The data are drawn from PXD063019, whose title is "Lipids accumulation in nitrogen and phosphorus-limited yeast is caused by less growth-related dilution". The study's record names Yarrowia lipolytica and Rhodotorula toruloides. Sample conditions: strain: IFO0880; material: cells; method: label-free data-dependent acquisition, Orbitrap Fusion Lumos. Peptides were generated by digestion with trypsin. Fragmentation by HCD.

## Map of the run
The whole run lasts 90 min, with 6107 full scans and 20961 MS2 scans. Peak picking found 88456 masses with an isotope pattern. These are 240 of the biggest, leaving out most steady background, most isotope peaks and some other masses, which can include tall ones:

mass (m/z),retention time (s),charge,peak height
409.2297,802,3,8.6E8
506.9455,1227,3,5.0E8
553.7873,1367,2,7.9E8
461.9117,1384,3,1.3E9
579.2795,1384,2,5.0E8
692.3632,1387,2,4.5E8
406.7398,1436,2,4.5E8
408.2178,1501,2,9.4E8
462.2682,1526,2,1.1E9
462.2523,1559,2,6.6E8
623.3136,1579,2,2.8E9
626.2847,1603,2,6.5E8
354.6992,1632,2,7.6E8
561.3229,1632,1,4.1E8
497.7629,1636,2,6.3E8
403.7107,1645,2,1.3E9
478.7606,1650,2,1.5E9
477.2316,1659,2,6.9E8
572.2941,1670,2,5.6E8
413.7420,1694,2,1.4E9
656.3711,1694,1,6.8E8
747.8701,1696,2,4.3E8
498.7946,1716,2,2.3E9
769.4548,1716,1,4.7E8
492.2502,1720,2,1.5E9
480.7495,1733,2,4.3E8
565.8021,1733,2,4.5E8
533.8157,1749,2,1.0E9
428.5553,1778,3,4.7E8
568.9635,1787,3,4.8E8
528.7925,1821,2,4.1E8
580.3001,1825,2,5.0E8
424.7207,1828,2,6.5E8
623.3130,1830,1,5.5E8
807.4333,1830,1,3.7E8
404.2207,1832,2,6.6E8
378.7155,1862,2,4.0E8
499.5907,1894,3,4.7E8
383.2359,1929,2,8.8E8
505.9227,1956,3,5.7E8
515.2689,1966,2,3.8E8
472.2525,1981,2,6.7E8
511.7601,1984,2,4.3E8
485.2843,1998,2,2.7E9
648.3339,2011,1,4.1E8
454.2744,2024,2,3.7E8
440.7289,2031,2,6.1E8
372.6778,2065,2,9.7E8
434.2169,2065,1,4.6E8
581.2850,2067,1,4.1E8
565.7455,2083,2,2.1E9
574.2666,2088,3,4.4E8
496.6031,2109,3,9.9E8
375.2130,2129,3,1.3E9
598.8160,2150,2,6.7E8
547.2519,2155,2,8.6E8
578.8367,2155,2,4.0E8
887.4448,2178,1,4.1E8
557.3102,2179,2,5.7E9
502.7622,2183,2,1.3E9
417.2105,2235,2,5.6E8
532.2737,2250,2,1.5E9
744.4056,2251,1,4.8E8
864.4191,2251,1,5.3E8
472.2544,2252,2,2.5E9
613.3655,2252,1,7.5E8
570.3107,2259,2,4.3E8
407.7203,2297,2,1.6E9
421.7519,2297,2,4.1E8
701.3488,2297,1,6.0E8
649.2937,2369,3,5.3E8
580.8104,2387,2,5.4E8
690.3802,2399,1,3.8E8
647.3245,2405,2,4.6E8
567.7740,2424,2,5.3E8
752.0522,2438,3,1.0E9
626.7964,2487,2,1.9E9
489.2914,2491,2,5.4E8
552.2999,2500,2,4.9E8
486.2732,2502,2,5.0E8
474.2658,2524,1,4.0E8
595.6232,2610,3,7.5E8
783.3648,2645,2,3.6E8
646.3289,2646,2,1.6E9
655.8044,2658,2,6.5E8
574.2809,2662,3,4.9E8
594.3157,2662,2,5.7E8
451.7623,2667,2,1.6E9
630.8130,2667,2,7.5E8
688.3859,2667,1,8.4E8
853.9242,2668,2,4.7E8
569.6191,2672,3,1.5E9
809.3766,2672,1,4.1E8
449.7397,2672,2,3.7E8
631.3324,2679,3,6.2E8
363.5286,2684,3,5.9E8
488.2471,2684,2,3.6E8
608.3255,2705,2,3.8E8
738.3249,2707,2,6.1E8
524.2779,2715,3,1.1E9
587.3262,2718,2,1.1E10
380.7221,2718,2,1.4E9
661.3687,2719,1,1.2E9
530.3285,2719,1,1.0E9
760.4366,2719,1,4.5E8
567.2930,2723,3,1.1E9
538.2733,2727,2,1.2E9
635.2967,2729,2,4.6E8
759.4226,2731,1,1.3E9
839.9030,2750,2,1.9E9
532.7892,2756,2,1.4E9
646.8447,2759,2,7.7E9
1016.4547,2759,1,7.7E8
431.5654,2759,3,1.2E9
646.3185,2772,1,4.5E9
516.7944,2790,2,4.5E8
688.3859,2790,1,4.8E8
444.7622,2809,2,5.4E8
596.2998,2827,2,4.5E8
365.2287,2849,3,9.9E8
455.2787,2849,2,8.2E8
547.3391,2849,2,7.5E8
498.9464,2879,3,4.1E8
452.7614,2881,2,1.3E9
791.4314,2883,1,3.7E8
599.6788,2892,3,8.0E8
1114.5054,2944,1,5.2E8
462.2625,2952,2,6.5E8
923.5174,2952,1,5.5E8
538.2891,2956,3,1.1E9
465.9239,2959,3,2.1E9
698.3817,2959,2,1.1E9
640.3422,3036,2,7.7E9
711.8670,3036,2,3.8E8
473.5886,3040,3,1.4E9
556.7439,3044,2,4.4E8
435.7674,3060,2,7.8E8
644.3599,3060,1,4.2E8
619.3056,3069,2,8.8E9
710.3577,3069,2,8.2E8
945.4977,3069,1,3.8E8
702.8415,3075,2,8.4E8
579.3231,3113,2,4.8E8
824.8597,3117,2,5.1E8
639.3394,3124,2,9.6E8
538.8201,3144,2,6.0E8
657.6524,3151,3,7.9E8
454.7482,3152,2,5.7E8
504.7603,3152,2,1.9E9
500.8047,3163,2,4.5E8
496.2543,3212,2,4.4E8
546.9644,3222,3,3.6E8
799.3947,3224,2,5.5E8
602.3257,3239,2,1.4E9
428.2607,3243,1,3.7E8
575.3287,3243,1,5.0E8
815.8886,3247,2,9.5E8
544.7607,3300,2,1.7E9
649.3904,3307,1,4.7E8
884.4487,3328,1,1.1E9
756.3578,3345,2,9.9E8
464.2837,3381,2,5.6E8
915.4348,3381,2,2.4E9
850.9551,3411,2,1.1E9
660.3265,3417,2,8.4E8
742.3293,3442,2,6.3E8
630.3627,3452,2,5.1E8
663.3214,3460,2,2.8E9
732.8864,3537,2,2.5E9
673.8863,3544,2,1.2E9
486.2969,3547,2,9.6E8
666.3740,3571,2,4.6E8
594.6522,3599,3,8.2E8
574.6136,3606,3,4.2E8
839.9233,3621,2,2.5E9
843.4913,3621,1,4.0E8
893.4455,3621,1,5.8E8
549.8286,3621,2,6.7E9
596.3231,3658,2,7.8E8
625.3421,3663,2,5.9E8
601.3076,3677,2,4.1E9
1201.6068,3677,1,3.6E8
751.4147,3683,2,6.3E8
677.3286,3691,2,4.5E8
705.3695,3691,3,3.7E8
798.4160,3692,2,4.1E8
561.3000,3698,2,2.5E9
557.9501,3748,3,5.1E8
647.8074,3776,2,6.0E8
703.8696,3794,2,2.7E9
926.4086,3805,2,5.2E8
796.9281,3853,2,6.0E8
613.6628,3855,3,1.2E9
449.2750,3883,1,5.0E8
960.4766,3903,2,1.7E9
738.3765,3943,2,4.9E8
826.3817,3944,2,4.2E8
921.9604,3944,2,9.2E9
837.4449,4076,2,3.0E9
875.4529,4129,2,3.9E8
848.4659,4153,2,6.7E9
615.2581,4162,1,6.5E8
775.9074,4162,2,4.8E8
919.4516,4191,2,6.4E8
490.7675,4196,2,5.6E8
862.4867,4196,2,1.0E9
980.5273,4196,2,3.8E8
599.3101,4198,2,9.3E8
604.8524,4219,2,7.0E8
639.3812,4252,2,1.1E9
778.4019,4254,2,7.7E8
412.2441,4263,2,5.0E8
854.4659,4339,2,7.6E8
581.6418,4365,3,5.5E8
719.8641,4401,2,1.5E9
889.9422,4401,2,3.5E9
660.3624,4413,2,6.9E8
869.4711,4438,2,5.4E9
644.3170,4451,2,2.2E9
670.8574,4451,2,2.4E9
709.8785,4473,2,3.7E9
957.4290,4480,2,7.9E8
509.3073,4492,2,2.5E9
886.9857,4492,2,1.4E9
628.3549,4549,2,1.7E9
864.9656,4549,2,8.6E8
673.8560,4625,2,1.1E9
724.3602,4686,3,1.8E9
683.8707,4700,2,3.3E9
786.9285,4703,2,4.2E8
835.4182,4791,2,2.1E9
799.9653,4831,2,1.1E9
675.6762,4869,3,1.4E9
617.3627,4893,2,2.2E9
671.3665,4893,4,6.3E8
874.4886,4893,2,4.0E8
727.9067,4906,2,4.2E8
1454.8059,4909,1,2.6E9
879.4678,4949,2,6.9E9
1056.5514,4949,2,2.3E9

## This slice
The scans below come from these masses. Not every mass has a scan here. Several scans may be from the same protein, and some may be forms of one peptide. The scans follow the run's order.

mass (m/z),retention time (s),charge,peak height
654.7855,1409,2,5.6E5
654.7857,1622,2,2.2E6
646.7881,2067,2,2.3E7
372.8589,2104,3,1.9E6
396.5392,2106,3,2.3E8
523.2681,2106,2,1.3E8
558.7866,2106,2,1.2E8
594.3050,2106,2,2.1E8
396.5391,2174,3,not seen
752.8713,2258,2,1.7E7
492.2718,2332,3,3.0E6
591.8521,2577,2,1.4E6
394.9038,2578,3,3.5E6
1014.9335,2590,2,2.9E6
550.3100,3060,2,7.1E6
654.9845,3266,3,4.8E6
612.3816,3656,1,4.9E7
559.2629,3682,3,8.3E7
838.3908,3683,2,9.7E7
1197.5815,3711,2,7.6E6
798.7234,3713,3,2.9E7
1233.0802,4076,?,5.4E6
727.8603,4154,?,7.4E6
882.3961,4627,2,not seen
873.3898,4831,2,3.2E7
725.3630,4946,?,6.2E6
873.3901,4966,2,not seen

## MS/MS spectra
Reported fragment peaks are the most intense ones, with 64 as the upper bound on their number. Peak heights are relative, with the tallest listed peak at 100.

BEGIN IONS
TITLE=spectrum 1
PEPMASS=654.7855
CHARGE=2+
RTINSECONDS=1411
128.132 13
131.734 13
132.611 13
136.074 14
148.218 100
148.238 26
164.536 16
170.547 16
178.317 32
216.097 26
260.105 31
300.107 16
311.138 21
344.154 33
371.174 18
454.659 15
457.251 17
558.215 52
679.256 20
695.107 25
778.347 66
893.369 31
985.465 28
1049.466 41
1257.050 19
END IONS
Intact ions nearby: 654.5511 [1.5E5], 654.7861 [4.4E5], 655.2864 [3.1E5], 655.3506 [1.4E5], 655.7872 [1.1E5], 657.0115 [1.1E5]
Peptide: MQGVDPASM[+15.9949]NSR
Probability correct: 90%
Protein: MIF4G/MA4 domain-containing protein (FGENESH: predicted gene_1.313, A0A0K3C716)
Matched peaks: 260.105 [b2], 300.107 [b3-NH3], 778.347 [y7], 893.369 [y8], 985.465 [y10-CH4SO], 1049.466 [y10]

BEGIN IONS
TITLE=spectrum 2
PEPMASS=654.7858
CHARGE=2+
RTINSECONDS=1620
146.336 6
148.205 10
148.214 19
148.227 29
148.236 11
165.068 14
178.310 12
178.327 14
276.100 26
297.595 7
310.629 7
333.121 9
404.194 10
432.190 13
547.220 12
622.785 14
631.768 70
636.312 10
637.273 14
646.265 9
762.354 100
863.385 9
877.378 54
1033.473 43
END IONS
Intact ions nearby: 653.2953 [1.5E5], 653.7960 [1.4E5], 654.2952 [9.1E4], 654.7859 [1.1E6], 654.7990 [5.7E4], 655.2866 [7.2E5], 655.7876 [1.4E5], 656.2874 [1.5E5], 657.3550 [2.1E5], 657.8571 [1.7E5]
Peptide: M[+15.9949]QGVDPASMNSR
Probability correct: 90%
Protein: MIF4G/MA4 domain-containing protein (FGENESH: predicted gene_1.313, A0A0K3C716)
Matched peaks: 276.100 [b2], 333.121 [b3], 404.194 [a4], 432.190 [b4], 547.220 [b5], 622.785 [precursor-CH4SO^2+], 646.265 [precursor-NH3^2+], 762.354 [y7], 877.378 [y8], 1033.473 [y10]

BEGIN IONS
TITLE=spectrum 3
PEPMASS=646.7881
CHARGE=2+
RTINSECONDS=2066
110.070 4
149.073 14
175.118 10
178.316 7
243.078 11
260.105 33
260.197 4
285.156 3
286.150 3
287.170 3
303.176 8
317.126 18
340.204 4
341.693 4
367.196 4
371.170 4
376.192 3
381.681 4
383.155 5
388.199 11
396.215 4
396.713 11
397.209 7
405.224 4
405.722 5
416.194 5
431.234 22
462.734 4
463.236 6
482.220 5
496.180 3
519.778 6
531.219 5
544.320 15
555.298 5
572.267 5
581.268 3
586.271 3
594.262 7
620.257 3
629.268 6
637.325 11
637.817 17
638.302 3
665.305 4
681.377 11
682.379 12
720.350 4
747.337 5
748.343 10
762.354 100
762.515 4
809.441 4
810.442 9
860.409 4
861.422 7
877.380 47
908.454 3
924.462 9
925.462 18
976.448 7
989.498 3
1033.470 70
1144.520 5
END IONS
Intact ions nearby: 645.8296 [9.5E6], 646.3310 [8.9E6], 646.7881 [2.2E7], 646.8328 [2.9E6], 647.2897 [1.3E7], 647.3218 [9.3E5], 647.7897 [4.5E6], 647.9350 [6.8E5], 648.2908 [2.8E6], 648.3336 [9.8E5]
Compared with scan 1, the neutral mass is about 15.99 Da lighter. Shared peaks include scan 1's b2. Shifted by that mass: that scan's y7 to 762.354, y8 to 877.380, y10 to 1033.470.
Peptide: MQGVDPASMNSR
Probability correct: 99%
Protein: MIF4G/MA4 domain-containing protein (FGENESH: predicted gene_1.313, A0A0K3C716)
Matched peaks: 175.118 [y1], 243.078 [b2-NH3], 260.105 [b2], 285.156 [int(QGV)], 317.126 [b3], 376.192 [y3], 381.681 [y7^2+], 388.199 [a4], 416.194 [b4], 531.219 [b5], 572.267 [y11-H2O^2+], 581.268 [y11^2+], 594.262 [y5], 665.305 [y6], 762.354 [y7], 877.380 [y8], 976.448 [y9], 1033.470 [y10]

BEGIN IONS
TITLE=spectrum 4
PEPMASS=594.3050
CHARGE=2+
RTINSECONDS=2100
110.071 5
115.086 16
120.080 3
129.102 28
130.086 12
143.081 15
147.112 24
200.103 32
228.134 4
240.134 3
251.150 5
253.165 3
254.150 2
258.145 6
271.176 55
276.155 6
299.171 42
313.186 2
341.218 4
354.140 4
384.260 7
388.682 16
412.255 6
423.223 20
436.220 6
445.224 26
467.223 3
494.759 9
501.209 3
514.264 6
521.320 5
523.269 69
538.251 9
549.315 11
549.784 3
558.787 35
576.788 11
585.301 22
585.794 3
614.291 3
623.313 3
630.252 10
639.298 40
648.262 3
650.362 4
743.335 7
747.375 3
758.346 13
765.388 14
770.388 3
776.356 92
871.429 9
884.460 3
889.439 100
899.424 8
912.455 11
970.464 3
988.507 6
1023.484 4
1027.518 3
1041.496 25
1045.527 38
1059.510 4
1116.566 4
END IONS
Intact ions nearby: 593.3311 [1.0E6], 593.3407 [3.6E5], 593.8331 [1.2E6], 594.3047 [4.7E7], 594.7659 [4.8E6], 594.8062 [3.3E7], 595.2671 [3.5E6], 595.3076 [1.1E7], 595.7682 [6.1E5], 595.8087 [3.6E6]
Peptide: AAGVIHTDFEK
Probability correct: 99%
Protein: Obg-like ATPase homolog (FGENESH: predicted gene_8.157, A0A0K3CMQ5)
Matched peaks: 110.071 [H immonium], 115.086 [a2], 120.080 [F immonium], 129.102 [y1-H2O], 130.086 [y1-NH3], 143.081 [b2], 147.112 [y1], 200.103 [b3], 228.134 [int(AGV)], 251.150 [int(IH)], 258.145 [y2-H2O], 271.176 [a4], 276.155 [y2], 299.171 [b4], 341.218 [int(AGVI)], 354.140 [int(HTD)], 384.260 [a5], 388.682 [y6^2+], 412.255 [b5], 423.223 [y3], 436.220 [y7-H2O^2+], 445.224 [y7^2+], 467.223 [int(IHTD)], 494.759 [y8^2+], 501.209 [int(HTDF)], 514.264 [y9-H2O^2+], 521.320 [a6], 523.269 [y9^2+], 538.251 [y4], 549.315 [b6], 549.784 [y10-H2O^2+], 558.787 [y10^2+], 585.301 [precursor-H2O^2+], 585.794 [precursor-NH3^2+], 639.298 [y5], 650.362 [b7], 747.375 [b8-H2O], 758.346 [y6-H2O], 765.388 [b8], 776.356 [y6], 871.429 [y7-H2O], 884.460 [a9], 889.439 [y7], 912.455 [b9], 988.507 [y8], 1023.484 [b10-H2O], 1027.518 [y9-H2O], 1041.496 [b10], 1045.527 [y9], 1116.566 [y10]

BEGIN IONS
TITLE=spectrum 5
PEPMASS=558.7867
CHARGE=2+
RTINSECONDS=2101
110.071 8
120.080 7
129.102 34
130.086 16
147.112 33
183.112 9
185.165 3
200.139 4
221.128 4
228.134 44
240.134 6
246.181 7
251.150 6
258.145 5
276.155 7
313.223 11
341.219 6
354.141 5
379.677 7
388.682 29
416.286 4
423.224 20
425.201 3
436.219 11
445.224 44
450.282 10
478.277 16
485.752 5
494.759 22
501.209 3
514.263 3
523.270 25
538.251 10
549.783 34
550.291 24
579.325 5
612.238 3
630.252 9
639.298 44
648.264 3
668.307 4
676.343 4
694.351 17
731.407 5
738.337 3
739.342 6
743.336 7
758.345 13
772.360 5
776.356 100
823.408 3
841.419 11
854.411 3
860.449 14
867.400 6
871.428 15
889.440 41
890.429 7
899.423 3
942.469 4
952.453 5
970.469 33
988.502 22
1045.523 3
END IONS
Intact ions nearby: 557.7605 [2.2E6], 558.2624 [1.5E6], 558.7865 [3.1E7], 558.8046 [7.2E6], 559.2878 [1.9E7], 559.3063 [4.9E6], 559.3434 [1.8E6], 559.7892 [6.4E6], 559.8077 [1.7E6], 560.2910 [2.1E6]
Compared with scan 4, this peptide measures about 71.04 Da lighter. The two peak together, so the shorter may have broken off the longer in the ion source. The peaks in common include that scan's y6, y6^2+, y7, y7^2+, y8, y8^2+, y9 and y9^2+. Moved by the same mass: scan 4's b4 to 228.134 (b3 here), b5 to 341.219 (b4 here), b6 to 478.277 (b5 here), b7 to 579.325 (b6 here), b8 to 694.351 (b7 here).
Peptide: AGVIHTDFEK
Probability correct: 99%
Protein: Obg-like ATPase homolog (FGENESH: predicted gene_8.157, A0A0K3CMQ5)
Matched peaks: 110.071 [H immonium], 120.080 [F immonium], 129.102 [y1-H2O], 130.086 [y1-NH3], 147.112 [y1], 200.139 [a3], 228.134 [b3], 251.150 [int(IH)], 258.145 [y2-H2O], 276.155 [y2], 313.223 [a4], 341.219 [b4], 354.141 [int(HTD)], 379.677 [y6-H2O^2+], 388.682 [y6^2+], 423.224 [y3], 436.219 [y7-H2O^2+], 445.224 [y7^2+], 450.282 [a5], 478.277 [b5], 485.752 [y8-H2O^2+], 494.759 [y8^2+], 501.209 [int(HTDF)], 514.263 [y9-H2O^2+], 523.270 [y9^2+], 538.251 [y4], 549.783 [precursor-H2O^2+], 579.325 [b6], 639.298 [y5], 676.343 [b7-H2O], 694.351 [b7], 758.345 [y6-H2O], 776.356 [y6], 823.408 [b8-H2O], 841.419 [b8], 871.428 [y7-H2O], 889.440 [y7], 942.469 [a9], 952.453 [b9-H2O], 970.469 [b9], 988.502 [y8], 1045.523 [y9]

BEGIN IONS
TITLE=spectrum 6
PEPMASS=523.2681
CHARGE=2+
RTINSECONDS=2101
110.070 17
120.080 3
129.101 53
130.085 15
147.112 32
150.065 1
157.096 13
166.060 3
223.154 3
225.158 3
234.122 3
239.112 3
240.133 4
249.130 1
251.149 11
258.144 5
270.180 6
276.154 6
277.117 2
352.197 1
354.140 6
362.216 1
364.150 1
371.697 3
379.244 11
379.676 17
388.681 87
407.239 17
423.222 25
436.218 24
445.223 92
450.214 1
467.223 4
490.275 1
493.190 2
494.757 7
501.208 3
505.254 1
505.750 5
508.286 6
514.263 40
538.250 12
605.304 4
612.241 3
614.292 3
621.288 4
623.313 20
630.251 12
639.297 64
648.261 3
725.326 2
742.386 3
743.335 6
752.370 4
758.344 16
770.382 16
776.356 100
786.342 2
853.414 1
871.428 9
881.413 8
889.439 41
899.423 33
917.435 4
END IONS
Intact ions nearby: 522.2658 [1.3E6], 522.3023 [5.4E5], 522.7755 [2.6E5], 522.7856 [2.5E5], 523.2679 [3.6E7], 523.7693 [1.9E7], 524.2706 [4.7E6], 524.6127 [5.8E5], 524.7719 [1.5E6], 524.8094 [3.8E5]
Compared with scan 5, this peptide measures about 71.04 Da lighter. The two peak together, so the shorter may have broken off the longer in the ion source. The peaks in common include scan 5's y3, y4, y5, y6, y6^2+, y7, y7^2+ and y8^2+. Moved by the same mass: scan 5's b3 to 157.096 (b2 here), b4 to 270.180 (b3 here), b5 to 407.239 (b4 here), b6 to 508.286 (b5 here), b7 to 623.313 (b6 here).
Peptide: GVIHTDFEK
Probability correct: 99%
Protein: Obg-like ATPase homolog (FGENESH: predicted gene_8.157, A0A0K3CMQ5)
Matched peaks: 110.070 [H immonium], 120.080 [F immonium], 129.101 [a2], 130.085 [y1-NH3], 147.112 [y1], 157.096 [b2], 223.154 [int(IH-CO)], 239.112 [int(HT)], 251.149 [int(IH)], 258.144 [y2-H2O], 270.180 [b3], 276.154 [y2], 277.117 [int(FE)], 352.197 [int(IHT)], 354.140 [int(HTD)], 364.150 [int(TDF)], 379.244 [a4], 379.676 [y6-H2O^2+], 388.681 [y6^2+], 407.239 [b4], 423.222 [y3], 436.218 [y7-H2O^2+], 445.223 [y7^2+], 450.214 [b8^2+], 467.223 [int(IHTD)], 490.275 [b5-H2O], 493.190 [int(TDFE)], 494.757 [y8^2+], 501.208 [int(HTDF)], 508.286 [b5], 514.263 [precursor-H2O^2+], 538.250 [y4], 605.304 [b6-H2O], 621.288 [y5-H2O], 623.313 [b6], 639.297 [y5], 742.386 [a7], 752.370 [b7-H2O], 758.344 [y6-H2O], 770.382 [b7], 776.356 [y6], 871.428 [y7-H2O], 881.413 [b8-H2O], 889.439 [y7], 899.423 [b8]

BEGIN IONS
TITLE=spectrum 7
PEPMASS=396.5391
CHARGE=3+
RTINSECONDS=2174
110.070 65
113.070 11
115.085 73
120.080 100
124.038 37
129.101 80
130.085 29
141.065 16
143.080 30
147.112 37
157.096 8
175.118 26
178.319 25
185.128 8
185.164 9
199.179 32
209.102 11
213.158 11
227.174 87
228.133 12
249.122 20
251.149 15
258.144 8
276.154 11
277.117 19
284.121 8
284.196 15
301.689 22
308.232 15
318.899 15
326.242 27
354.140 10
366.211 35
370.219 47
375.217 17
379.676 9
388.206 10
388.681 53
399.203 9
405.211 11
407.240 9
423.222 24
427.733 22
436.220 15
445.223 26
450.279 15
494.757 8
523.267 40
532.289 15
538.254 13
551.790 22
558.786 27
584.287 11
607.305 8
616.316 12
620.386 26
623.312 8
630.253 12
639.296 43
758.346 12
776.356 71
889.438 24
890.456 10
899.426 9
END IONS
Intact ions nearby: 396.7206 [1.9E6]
The same neutral mass as scan 4, at another charge. Recurring here: that scan's y5, y6, y6^2+, y7, y7^2+, y8^2+, y9^2+ and y10^2+.
Peptide: AAGVIHTDFEK
Probability correct: 99%
Protein: Obg-like ATPase homolog (FGENESH: predicted gene_8.157, A0A0K3CMQ5)
Matched peaks: 110.070 [H immonium], 115.085 [a2], 120.080 [F immonium], 129.101 [y1-H2O], 130.085 [y1-NH3], 143.080 [b2], 147.112 [y1], 157.096 [int(GV)], 185.164 [int(VI-CO)], 213.158 [int(VI)], 228.133 [int(AGV)], 249.122 [int(FE-CO)], 251.149 [int(IH)], 258.144 [y2-H2O], 276.154 [y2], 277.117 [int(FE)], 354.140 [int(HTD)], 379.676 [y6-H2O^2+], 388.681 [y6^2+], 405.211 [y3-H2O], 407.240 [int(GVIH)], 423.222 [y3], 436.220 [y7-H2O^2+], 445.223 [y7^2+], 494.757 [y8^2+], 523.267 [y9^2+], 538.254 [y4], 558.786 [y10^2+], 639.296 [y5], 758.346 [y6-H2O], 776.356 [y6], 889.438 [y7]

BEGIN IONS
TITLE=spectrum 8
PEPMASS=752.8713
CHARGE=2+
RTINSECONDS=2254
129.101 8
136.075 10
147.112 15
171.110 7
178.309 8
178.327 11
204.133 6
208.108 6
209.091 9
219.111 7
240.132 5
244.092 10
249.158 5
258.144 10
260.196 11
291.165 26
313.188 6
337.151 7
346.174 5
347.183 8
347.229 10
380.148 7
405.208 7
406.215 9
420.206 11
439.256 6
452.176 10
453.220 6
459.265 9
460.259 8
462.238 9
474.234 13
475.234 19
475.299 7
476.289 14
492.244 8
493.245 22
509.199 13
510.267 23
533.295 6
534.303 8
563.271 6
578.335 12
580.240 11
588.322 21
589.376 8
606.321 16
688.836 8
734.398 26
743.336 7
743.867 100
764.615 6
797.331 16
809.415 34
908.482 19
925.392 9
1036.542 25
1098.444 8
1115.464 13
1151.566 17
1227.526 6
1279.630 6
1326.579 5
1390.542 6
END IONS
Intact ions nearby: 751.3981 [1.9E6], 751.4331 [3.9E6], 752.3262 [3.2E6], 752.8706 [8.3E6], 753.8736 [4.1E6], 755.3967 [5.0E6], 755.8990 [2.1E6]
Peptide: QPGADGAVGNYSQLK
Probability correct: 98%
Protein: MIF4G/MA4 domain-containing protein (FGENESH: predicted gene_1.313, A0A0K3C716)
Matched peaks: 129.101 [y1-H2O], 136.075 [Y immonium], 147.112 [y1], 171.110 [int(AV)], 208.108 [b2-H2O], 209.091 [b2-NH3], 244.092 [int(GAD)], 260.196 [y2], 337.151 [b4-NH3], 405.208 [y7^2+], 452.176 [b5-NH3], 492.244 [int(YSQL)], 509.199 [b6-NH3], 510.267 [y10-NH3^2+], 580.240 [b7-NH3], 688.836 [y14^2+], 743.867 [precursor-H2O^2+], 809.415 [y7], 908.482 [y8], 1036.542 [y10], 1151.566 [y11], 1227.526 [b13-H2O], 1279.630 [y13]

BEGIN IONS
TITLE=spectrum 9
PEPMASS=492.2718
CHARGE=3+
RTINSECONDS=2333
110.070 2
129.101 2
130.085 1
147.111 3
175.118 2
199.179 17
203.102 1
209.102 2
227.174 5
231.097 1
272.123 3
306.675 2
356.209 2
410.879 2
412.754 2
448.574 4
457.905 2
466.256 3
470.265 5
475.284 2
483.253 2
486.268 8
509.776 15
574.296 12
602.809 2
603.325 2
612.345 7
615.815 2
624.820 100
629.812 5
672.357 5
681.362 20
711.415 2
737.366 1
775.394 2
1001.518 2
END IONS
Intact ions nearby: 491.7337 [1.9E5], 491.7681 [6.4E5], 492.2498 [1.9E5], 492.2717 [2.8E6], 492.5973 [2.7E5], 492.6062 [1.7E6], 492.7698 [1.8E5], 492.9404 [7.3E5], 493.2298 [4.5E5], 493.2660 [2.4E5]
Peptide: LLTQ[+0.9840]SATRPVMTR
Probability correct: 99%
Protein: BY PROTMAP: gi|342321713|gb|EGU13645.1| Salivary gland secretion 1 [Rhodotorula glutinis ATCC 204091] (FGENESH: predicted gene_3.543, A0A0K3CGB1)
Matched peaks: 175.118 [y1], 199.179 [a2], 203.102 [int(TQ[+0.9840]-CO)], 227.174 [b2], 231.097 [int(TQ[+0.9840])], 466.256 [y8^2+], 486.268 [precursor-H2O^3+], 509.776 [y9^2+], 574.296 [y10^2+], 603.325 [y5], 615.815 [y11-H2O^2+], 624.820 [y11^2+], 672.357 [y12-H2O^2+], 681.362 [y12^2+], 1001.518 [y9-NH3]

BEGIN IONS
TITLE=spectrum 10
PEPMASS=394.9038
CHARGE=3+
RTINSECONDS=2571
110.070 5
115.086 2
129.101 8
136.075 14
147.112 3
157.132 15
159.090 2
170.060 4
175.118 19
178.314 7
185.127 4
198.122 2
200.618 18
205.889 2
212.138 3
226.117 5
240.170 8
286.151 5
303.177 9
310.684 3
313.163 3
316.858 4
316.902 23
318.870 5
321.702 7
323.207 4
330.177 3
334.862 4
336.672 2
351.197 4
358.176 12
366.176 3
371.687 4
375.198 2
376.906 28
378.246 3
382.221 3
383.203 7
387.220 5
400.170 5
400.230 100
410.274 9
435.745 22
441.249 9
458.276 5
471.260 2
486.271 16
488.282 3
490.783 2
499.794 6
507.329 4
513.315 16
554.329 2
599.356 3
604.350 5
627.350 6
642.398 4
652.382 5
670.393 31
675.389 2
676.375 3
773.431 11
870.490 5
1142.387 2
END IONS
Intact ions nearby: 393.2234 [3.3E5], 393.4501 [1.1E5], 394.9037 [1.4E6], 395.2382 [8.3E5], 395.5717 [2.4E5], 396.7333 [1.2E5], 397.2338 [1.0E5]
Peptide: ALKPPYLPQR
Probability correct: 99%
Protein: Galactose-proton symport (Rt10032_c06g2780, A0A511KEH0)
Matched peaks: 136.075 [Y immonium], 157.132 [a2], 175.118 [y1], 185.127 [b2], 198.122 [int(PQ-CO)], 200.618 [y3^2+], 226.117 [int(PQ)], 286.151 [y2-NH3], 303.177 [y2], 323.207 [int(KPP)], 330.177 [y5-NH3^2+], 358.176 [int(PPY)], 382.221 [y3-H2O], 383.203 [y3-NH3], 387.220 [y6^2+], 400.230 [y3], 410.274 [b4], 435.745 [y7^2+], 471.260 [int(PPYL)], 486.271 [int(KPPY)], 499.794 [y8^2+], 507.329 [b5], 513.315 [y4], 642.398 [a6], 652.382 [b6-H2O], 670.393 [b6], 676.375 [y5], 773.431 [y6], 870.490 [y7]

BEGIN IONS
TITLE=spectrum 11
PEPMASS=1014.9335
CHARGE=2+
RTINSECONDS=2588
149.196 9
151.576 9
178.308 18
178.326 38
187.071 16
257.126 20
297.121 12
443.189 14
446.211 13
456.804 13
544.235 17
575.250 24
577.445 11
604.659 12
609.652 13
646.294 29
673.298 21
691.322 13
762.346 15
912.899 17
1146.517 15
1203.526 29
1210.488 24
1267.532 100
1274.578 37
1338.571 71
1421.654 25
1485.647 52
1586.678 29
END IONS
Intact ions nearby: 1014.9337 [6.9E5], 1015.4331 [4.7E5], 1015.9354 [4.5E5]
Peptide: GEQQTFAGSSM[+15.9949]ATAAEAC[+125.0477]K
Probability correct: 99%
Protein: Mitochondrial genome maintenance protein MGM101 (RHTO0S_14e00562g, A0A061BCY1)
Matched peaks: 187.071 [b2], 257.126 [int(QQ)], 297.121 [b3-H2O], 443.189 [b4], 446.211 [y3], 544.235 [b5], 575.250 [y4], 646.294 [y5], 673.298 [b6-H2O], 762.346 [b7], 912.899 [y17-H2O^2+], 1146.517 [y11-CH4SO], 1203.526 [y12-CH4SO], 1210.488 [y11], 1267.532 [y12], 1274.578 [y13-CH4SO], 1338.571 [y13], 1485.647 [y14], 1586.678 [y15]

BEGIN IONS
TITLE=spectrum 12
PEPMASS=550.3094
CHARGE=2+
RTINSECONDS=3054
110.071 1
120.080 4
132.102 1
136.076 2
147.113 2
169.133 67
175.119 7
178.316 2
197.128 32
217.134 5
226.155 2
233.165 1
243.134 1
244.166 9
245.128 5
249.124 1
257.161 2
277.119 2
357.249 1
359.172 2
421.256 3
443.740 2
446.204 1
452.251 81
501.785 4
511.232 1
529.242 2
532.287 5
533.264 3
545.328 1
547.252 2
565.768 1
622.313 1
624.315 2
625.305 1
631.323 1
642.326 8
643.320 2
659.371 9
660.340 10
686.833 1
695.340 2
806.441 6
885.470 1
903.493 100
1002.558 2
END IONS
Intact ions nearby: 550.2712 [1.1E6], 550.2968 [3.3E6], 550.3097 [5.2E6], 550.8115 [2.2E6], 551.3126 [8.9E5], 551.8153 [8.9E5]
Peptide: PVPFNSTLPK
Probability correct: 99%
Protein: MIF4G/MA4 domain-containing protein (FGENESH: predicted gene_1.313, A0A0K3C716)
Matched peaks: 120.080 [F immonium], 147.113 [y1], 169.133 [a2], 197.128 [b2], 217.134 [int(PF-CO)], 226.155 [y2-H2O], 244.166 [y2], 245.128 [int(PF)], 357.249 [y3], 359.172 [int(PFN)], 443.740 [y8-NH3^2+], 446.204 [int(PFNS)], 452.251 [y8^2+], 501.785 [y9^2+], 545.328 [y5], 547.252 [int(PFNST)], 624.315 [b6-H2O], 642.326 [b6], 659.371 [y6], 660.340 [int(PFNSTL)], 806.441 [y7], 903.493 [y8], 1002.558 [y9]

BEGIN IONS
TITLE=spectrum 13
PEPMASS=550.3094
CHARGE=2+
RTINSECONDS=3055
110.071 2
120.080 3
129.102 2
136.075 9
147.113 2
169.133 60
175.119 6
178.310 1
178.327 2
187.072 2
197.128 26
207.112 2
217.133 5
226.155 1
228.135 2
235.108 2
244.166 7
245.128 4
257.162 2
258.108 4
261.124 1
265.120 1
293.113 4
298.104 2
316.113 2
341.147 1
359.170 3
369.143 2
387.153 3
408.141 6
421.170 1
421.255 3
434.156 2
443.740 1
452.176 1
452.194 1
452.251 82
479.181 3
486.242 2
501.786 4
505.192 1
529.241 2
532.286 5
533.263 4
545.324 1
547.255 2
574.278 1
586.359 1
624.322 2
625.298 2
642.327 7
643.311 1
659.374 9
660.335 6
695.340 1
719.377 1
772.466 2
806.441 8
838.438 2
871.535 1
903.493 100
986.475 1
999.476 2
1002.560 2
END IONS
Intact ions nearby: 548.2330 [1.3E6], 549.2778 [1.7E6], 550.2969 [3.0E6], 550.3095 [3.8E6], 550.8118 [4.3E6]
The same precursor as scan 12 and at about the same time. Recurring here: scan 12's y2, y5, y6, y7, y8, y8^2+, y9 and y9^2+.
Peptide: PVPFNSTLPK
Probability correct: 99%
Protein: MIF4G/MA4 domain-containing protein (FGENESH: predicted gene_1.313, A0A0K3C716)
Matched peaks: 120.080 [F immonium], 129.102 [y1-H2O], 147.113 [y1], 169.133 [a2], 197.128 [b2], 217.133 [int(PF-CO)], 226.155 [y2-H2O], 244.166 [y2], 245.128 [int(PF)], 359.170 [int(PFN)], 443.740 [y8-NH3^2+], 452.251 [y8^2+], 501.786 [y9^2+], 545.324 [y5], 547.255 [int(PFNST)], 624.322 [b6-H2O], 625.298 [b6-NH3], 642.327 [b6], 659.374 [y6], 660.335 [int(PFNSTL)], 806.441 [y7], 838.438 [b8-H2O], 903.493 [y8], 1002.560 [y9]

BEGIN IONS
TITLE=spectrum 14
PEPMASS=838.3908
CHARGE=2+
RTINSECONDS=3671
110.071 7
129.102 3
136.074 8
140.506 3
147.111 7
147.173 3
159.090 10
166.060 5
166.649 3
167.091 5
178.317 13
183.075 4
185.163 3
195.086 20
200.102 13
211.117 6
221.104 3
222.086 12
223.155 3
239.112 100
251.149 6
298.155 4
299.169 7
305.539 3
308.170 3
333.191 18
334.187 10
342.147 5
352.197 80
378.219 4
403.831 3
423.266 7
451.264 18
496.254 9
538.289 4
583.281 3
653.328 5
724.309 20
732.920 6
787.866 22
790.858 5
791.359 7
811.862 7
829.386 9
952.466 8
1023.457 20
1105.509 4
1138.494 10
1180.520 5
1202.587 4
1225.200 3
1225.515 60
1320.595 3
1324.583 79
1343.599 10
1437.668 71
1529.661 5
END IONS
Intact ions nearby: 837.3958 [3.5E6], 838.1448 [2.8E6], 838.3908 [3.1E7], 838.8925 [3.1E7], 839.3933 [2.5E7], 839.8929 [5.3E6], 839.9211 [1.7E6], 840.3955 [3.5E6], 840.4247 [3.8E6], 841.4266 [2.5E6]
Peptide: THLVSDGEIC[+125.0477]YWK
Probability correct: 99%
Protein: Obg-like ATPase homolog (FGENESH: predicted gene_8.157, A0A0K3CMQ5)
Matched peaks: 110.071 [H immonium], 129.102 [y1-H2O], 136.074 [Y immonium], 147.111 [y1], 159.090 [W immonium], 211.117 [a2], 221.104 [b2-H2O], 223.155 [int(HL-CO)], 239.112 [b2], 251.149 [int(HL)], 333.191 [y2], 334.187 [b3-H2O], 342.147 [int(IC[+125.0477])], 352.197 [b3], 451.264 [b4], 496.254 [y3], 538.289 [b5], 653.328 [b6], 724.309 [y4], 787.866 [y12^2+], 829.386 [precursor-H2O^2+], 952.466 [b9], 1023.457 [y7], 1138.494 [y8], 1180.520 [b10], 1225.515 [y9], 1324.583 [y10], 1343.599 [b11], 1437.668 [y11], 1529.661 [b12]

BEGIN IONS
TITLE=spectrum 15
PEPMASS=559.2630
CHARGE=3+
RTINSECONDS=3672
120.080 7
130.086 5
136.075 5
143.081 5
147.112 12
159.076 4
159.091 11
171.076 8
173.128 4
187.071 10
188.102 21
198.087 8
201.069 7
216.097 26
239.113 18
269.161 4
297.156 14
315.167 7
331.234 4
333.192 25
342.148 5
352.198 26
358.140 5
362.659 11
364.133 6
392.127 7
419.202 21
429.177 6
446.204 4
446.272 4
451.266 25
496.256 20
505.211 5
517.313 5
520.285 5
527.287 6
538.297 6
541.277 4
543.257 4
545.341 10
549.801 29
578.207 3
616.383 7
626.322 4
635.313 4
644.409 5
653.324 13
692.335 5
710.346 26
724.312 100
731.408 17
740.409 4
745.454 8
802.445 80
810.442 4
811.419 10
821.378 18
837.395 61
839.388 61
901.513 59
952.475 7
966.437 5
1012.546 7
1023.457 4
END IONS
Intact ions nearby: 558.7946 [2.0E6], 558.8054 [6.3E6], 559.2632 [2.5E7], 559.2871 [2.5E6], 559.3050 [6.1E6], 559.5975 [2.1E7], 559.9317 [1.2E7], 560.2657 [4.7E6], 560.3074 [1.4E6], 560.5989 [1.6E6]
The same neutral mass as scan 14, in a different charge state and at about the same time. The peaks in common include scan 14's b5, b6, b9, y1, y2, y3, y4 and y7.
Peptide: THLVSDGEIC[+125.0477]YWK
Probability correct: 99%
Protein: Obg-like ATPase homolog (FGENESH: predicted gene_8.157, A0A0K3CMQ5)
Matched peaks: 130.086 [y1-NH3], 136.075 [Y immonium], 147.112 [y1], 159.076 [int(GE-CO)], 159.091 [W immonium], 187.071 [int(GE)], 239.113 [b2], 333.192 [y2], 342.148 [int(IC[+125.0477])], 352.198 [b3], 362.659 [y4^2+], 364.133 [int(C[+125.0477]Y-CO)], 392.127 [int(C[+125.0477]Y)], 419.202 [y5^2+], 451.266 [b4], 496.256 [y3], 505.211 [int(IC[+125.0477]Y)], 520.285 [b5-H2O], 538.297 [b5], 578.207 [int(C[+125.0477]YW)], 635.313 [b6-H2O], 653.324 [b6], 692.335 [b7-H2O], 710.346 [b7], 724.312 [y4], 821.378 [b8-H2O], 837.395 [y5], 839.388 [b8], 952.475 [b9], 966.437 [y6], 1023.457 [y7]
Another precursor seems to contribute: NTVADVWAIK (2+, m/z 558.81): 216.097 [b2], 315.167 [b3], 331.234 [y3], 517.313 [y4], 616.383 [y5], 731.408 [y6], 802.445 [y7], 901.513 [y8]

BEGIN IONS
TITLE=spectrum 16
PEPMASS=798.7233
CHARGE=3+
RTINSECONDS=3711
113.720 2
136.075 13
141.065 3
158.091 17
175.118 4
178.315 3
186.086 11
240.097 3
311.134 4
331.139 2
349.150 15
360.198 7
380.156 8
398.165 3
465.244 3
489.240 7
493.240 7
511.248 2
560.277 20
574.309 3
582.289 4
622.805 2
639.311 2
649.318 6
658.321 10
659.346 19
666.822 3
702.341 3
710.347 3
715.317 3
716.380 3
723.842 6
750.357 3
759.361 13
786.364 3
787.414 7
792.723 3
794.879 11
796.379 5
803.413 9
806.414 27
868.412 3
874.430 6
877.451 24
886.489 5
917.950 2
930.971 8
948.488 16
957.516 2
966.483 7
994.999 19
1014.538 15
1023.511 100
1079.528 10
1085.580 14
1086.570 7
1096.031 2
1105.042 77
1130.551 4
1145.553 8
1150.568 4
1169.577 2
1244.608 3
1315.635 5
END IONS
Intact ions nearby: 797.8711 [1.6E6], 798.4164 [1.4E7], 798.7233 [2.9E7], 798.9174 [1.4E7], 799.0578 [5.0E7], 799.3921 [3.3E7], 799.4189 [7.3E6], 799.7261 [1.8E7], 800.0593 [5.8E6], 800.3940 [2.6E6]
Peptide: NAYGGALRPGEGTAMAAFVAEGQR
Probability correct: 99%
Protein: BY PROTMAP: gi|342319625|gb|EGU11572.1| Importin [Rhodotorula glutinis ATCC 204091] (FGENESH: predicted gene_6.146, A0A0K3CEL4)
Matched peaks: 136.075 [Y immonium], 158.091 [a2], 175.118 [y1], 186.086 [b2], 331.139 [b3-H2O], 349.150 [b3], 360.198 [y3], 489.240 [y4], 560.277 [y5], 622.805 [b13^2+], 649.318 [b14-H2O^2+], 658.321 [b14^2+], 659.346 [y6], 723.842 [b15^2+], 750.357 [b16-H2O^2+], 759.361 [b16^2+], 786.364 [b17-NH3^2+], 792.723 [precursor-H2O^3+], 794.879 [b17^2+], 796.379 [y16^2+], 803.413 [b8], 806.414 [y7], 868.412 [b18^2+], 874.430 [y17^2+], 877.451 [y8], 917.950 [b19^2+], 930.971 [y18^2+], 948.488 [y9], 966.483 [y19^2+], 994.999 [y20^2+], 1023.511 [y21^2+], 1079.528 [y10], 1096.031 [y22-H2O^2+], 1105.042 [y22^2+], 1150.568 [y11], 1244.608 [b13], 1315.635 [b14]

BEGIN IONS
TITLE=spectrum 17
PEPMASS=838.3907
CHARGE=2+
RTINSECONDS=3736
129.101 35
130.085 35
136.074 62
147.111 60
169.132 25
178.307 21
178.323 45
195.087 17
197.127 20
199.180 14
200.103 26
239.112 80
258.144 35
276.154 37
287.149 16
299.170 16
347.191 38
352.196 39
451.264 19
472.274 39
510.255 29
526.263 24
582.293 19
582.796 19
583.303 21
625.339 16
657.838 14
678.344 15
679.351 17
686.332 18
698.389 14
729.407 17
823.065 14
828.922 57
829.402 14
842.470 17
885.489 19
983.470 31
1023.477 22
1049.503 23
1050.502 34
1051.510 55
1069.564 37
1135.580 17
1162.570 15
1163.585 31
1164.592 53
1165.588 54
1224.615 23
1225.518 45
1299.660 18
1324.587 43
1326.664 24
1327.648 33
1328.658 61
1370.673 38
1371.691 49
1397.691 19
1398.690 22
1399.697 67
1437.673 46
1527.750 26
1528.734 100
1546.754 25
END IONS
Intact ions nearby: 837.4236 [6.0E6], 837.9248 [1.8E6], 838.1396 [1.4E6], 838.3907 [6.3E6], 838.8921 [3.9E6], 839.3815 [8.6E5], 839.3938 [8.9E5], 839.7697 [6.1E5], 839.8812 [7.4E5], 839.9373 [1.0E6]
The same precursor as scan 14. Shared peaks include scan 14's b2, b3, b4, y1, y7, y9, y10 and y11.
Peptide: THLVSDGEIC[+125.0477]YWK
Probability correct: 90%
Protein: Obg-like ATPase homolog (FGENESH: predicted gene_8.157, A0A0K3CMQ5)
Matched peaks: 129.101 [y1-H2O], 130.085 [y1-NH3], 136.074 [Y immonium], 147.111 [y1], 239.112 [b2], 352.196 [b3], 451.264 [b4], 829.402 [precursor-H2O^2+], 1023.477 [y7], 1225.518 [y9], 1324.587 [y10], 1437.673 [y11]

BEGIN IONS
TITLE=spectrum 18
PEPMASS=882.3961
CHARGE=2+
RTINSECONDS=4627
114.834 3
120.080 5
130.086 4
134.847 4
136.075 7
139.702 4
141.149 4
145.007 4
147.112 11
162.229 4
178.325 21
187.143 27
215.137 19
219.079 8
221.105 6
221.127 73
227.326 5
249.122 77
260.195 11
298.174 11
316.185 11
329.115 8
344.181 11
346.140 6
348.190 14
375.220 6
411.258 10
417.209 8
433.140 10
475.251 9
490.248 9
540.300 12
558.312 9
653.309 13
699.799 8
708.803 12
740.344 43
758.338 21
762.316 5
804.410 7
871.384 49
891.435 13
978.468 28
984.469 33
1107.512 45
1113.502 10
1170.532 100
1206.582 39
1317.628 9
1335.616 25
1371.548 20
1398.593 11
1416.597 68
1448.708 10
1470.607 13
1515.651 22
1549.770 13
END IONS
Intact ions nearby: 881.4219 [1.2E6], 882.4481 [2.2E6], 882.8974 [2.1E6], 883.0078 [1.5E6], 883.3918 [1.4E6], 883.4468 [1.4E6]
Peptide: TFVC[+125.0477]GEIM[+15.9949]SYDDLK selected as M+2
Probability correct: 90%
Protein: Obg-like ATPase homolog (FGENESH: predicted gene_8.157, A0A0K3CMQ5)
Matched peaks: 120.080 [F immonium], 130.086 [y1-NH3], 136.075 [Y immonium], 147.112 [y1], 221.127 [a2], 249.122 [b2], 260.195 [y2], 348.190 [b3], 375.220 [y3], 490.248 [y4], 653.309 [y5], 740.344 [y6], 762.316 [b6]

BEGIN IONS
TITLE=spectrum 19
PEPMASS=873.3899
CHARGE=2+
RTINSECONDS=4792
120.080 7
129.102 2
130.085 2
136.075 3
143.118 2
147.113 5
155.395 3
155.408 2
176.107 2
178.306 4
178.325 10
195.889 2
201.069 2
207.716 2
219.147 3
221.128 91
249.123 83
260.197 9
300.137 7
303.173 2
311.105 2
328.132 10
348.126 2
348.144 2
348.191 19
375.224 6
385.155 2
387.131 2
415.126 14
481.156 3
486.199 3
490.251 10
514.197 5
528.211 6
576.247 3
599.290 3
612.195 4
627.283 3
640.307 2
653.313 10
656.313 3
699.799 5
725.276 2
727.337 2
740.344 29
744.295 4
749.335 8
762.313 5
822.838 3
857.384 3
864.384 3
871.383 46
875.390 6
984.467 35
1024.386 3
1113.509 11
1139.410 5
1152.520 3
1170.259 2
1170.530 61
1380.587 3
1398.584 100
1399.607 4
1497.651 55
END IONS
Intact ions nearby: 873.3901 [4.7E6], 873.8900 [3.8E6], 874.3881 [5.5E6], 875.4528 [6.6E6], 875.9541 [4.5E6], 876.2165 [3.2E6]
Peptide: TFVC[+125.0477]GEIMSYDDLK
Probability correct: 99%
Protein: Obg-like ATPase homolog (FGENESH: predicted gene_8.157, A0A0K3CMQ5)
Matched peaks: 120.080 [F immonium], 129.102 [y1-H2O], 130.085 [y1-NH3], 136.075 [Y immonium], 147.113 [y1], 221.128 [a2], 249.123 [b2], 260.197 [y2], 300.137 [int(VC[+125.0477]-CO)], 328.132 [int(VC[+125.0477])], 348.191 [b3], 375.224 [y3], 385.155 [int(VC[+125.0477]G)], 415.126 [int(C[+125.0477]GE)], 481.156 [int(SYDD)], 490.251 [y4], 514.197 [int(VC[+125.0477]GE)], 528.211 [int(C[+125.0477]GEI)], 576.247 [b4], 653.313 [y5], 699.799 [y11^2+], 740.344 [y6], 744.295 [b6-H2O], 749.335 [y12^2+], 762.313 [b6], 857.384 [b7-H2O], 864.384 [precursor-H2O^2+], 871.383 [y7], 875.390 [b7], 984.467 [y8], 1113.509 [y9], 1152.520 [y10-H2O], 1170.530 [y10], 1380.587 [y11-H2O], 1398.584 [y11], 1497.651 [y12]

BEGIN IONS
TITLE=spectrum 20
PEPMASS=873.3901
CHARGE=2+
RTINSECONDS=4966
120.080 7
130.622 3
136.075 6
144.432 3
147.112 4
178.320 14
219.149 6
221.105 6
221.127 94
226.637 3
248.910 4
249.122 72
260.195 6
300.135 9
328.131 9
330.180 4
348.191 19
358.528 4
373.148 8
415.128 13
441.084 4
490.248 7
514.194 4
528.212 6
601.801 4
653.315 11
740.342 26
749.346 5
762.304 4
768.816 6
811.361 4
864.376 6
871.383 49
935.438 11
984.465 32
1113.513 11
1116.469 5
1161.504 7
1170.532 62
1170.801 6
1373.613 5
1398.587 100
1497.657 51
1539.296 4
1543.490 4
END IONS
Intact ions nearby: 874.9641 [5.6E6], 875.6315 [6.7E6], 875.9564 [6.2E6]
Same precursor as scan 19, but 3 min later. The peaks in common include that scan's y5, y6, y7, y8, y9, y10, y11 and y12.
Peptide: TFVC[+125.0477]GEIMSYDDLK
Probability correct: 99%
Protein: Obg-like ATPase homolog (FGENESH: predicted gene_8.157, A0A0K3CMQ5)
Matched peaks: 120.080 [F immonium], 136.075 [Y immonium], 147.112 [y1], 221.127 [a2], 249.122 [b2], 260.195 [y2], 300.135 [int(VC[+125.0477]-CO)], 328.131 [int(VC[+125.0477])], 330.180 [b3-H2O], 348.191 [b3], 415.128 [int(C[+125.0477]GE)], 490.248 [y4], 514.194 [int(VC[+125.0477]GE)], 528.212 [int(C[+125.0477]GEI)], 653.315 [y5], 740.342 [y6], 762.304 [b6], 864.376 [precursor-H2O^2+], 871.383 [y7], 984.465 [y8], 1113.513 [y9], 1170.532 [y10], 1398.587 [y11], 1497.657 [y12]

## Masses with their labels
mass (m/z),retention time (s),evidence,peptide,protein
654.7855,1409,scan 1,MQGVDPASM[+15.9949]NSR,MIF4G/MA4 domain-containing protein (A0A0K3C716)
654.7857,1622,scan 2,M[+15.9949]QGVDPASMNSR,MIF4G/MA4 domain-containing protein (A0A0K3C716)
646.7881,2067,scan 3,MQGVDPASMNSR,MIF4G/MA4 domain-containing protein (A0A0K3C716)
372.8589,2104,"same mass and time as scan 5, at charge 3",AGVIHTDFEK,Obg-like ATPase homolog (A0A0K3CMQ5)
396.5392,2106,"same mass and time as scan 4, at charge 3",AAGVIHTDFEK,Obg-like ATPase homolog (A0A0K3CMQ5)
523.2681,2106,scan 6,GVIHTDFEK,Obg-like ATPase homolog (A0A0K3CMQ5)
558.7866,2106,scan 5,AGVIHTDFEK,Obg-like ATPase homolog (A0A0K3CMQ5)
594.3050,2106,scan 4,AAGVIHTDFEK,Obg-like ATPase homolog (A0A0K3CMQ5)
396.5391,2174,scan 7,AAGVIHTDFEK,Obg-like ATPase homolog (A0A0K3CMQ5)
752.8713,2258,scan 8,QPGADGAVGNYSQLK,MIF4G/MA4 domain-containing protein (A0A0K3C716)
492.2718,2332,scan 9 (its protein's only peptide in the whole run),LLTQ[+0.9840]SATRPVMTR,BY PROTMAP: gi|342321713|gb|EGU13645.1| Salivary gland secretion 1 [Rhodotorula glutinis ATCC 204091] (A0A0K3CGB1) (rests on one peptide)
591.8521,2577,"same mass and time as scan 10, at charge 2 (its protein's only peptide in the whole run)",ALKPPYLPQR,Galactose-proton symport (A0A511KEH0) (rests on one peptide)
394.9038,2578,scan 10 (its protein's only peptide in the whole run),ALKPPYLPQR,Galactose-proton symport (A0A511KEH0) (rests on one peptide)
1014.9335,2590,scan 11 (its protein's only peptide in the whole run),GEQQTFAGSSM[+15.9949]ATAAEAC[+125.0477]K,Mitochondrial genome maintenance protein MGM101 (A0A061BCY1) (rests on one peptide)
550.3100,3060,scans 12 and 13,PVPFNSTLPK,MIF4G/MA4 domain-containing protein (A0A0K3C716)
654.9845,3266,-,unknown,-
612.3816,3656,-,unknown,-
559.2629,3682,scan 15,THLVSDGEIC[+125.0477]YWK,Obg-like ATPase homolog (A0A0K3CMQ5)
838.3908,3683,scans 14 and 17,THLVSDGEIC[+125.0477]YWK,Obg-like ATPase homolog (A0A0K3CMQ5)
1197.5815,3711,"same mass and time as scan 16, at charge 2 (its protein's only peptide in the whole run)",NAYGGALRPGEGTAMAAFVAEGQR,BY PROTMAP: gi|342319625|gb|EGU11572.1| Importin [Rhodotorula glutinis ATCC 204091] (A0A0K3CEL4) (rests on one peptide)
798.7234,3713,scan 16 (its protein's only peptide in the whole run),NAYGGALRPGEGTAMAAFVAEGQR,BY PROTMAP: gi|342319625|gb|EGU11572.1| Importin [Rhodotorula glutinis ATCC 204091] (A0A0K3CEL4) (rests on one peptide)
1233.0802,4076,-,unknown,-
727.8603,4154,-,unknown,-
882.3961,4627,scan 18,TFVC[+125.0477]GEIM[+15.9949]SYDDLK selected as M+2,Obg-like ATPase homolog (A0A0K3CMQ5)
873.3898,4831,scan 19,TFVC[+125.0477]GEIMSYDDLK,Obg-like ATPase homolog (A0A0K3CMQ5)
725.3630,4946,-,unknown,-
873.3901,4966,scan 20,TFVC[+125.0477]GEIMSYDDLK,Obg-like ATPase homolog (A0A0K3CMQ5)

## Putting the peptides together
- Scans 1, 2, 3, 8, 12 and 13: 3 peptides of MIF4G/MA4 domain-containing protein (FGENESH: predicted gene_1.313, A0A0K3C716). These scans cover residues 589-600, 618-632 and 845-854 of its 953 residues.
- Scans 4, 5, 6, 7, 14, 15, 17, 18, 19 and 20: 5 peptides of Obg-like ATPase homolog (FGENESH: predicted gene_8.157, A0A0K3CMQ5). These scans cover residues 336-360 and 380-392 of its 395 residues.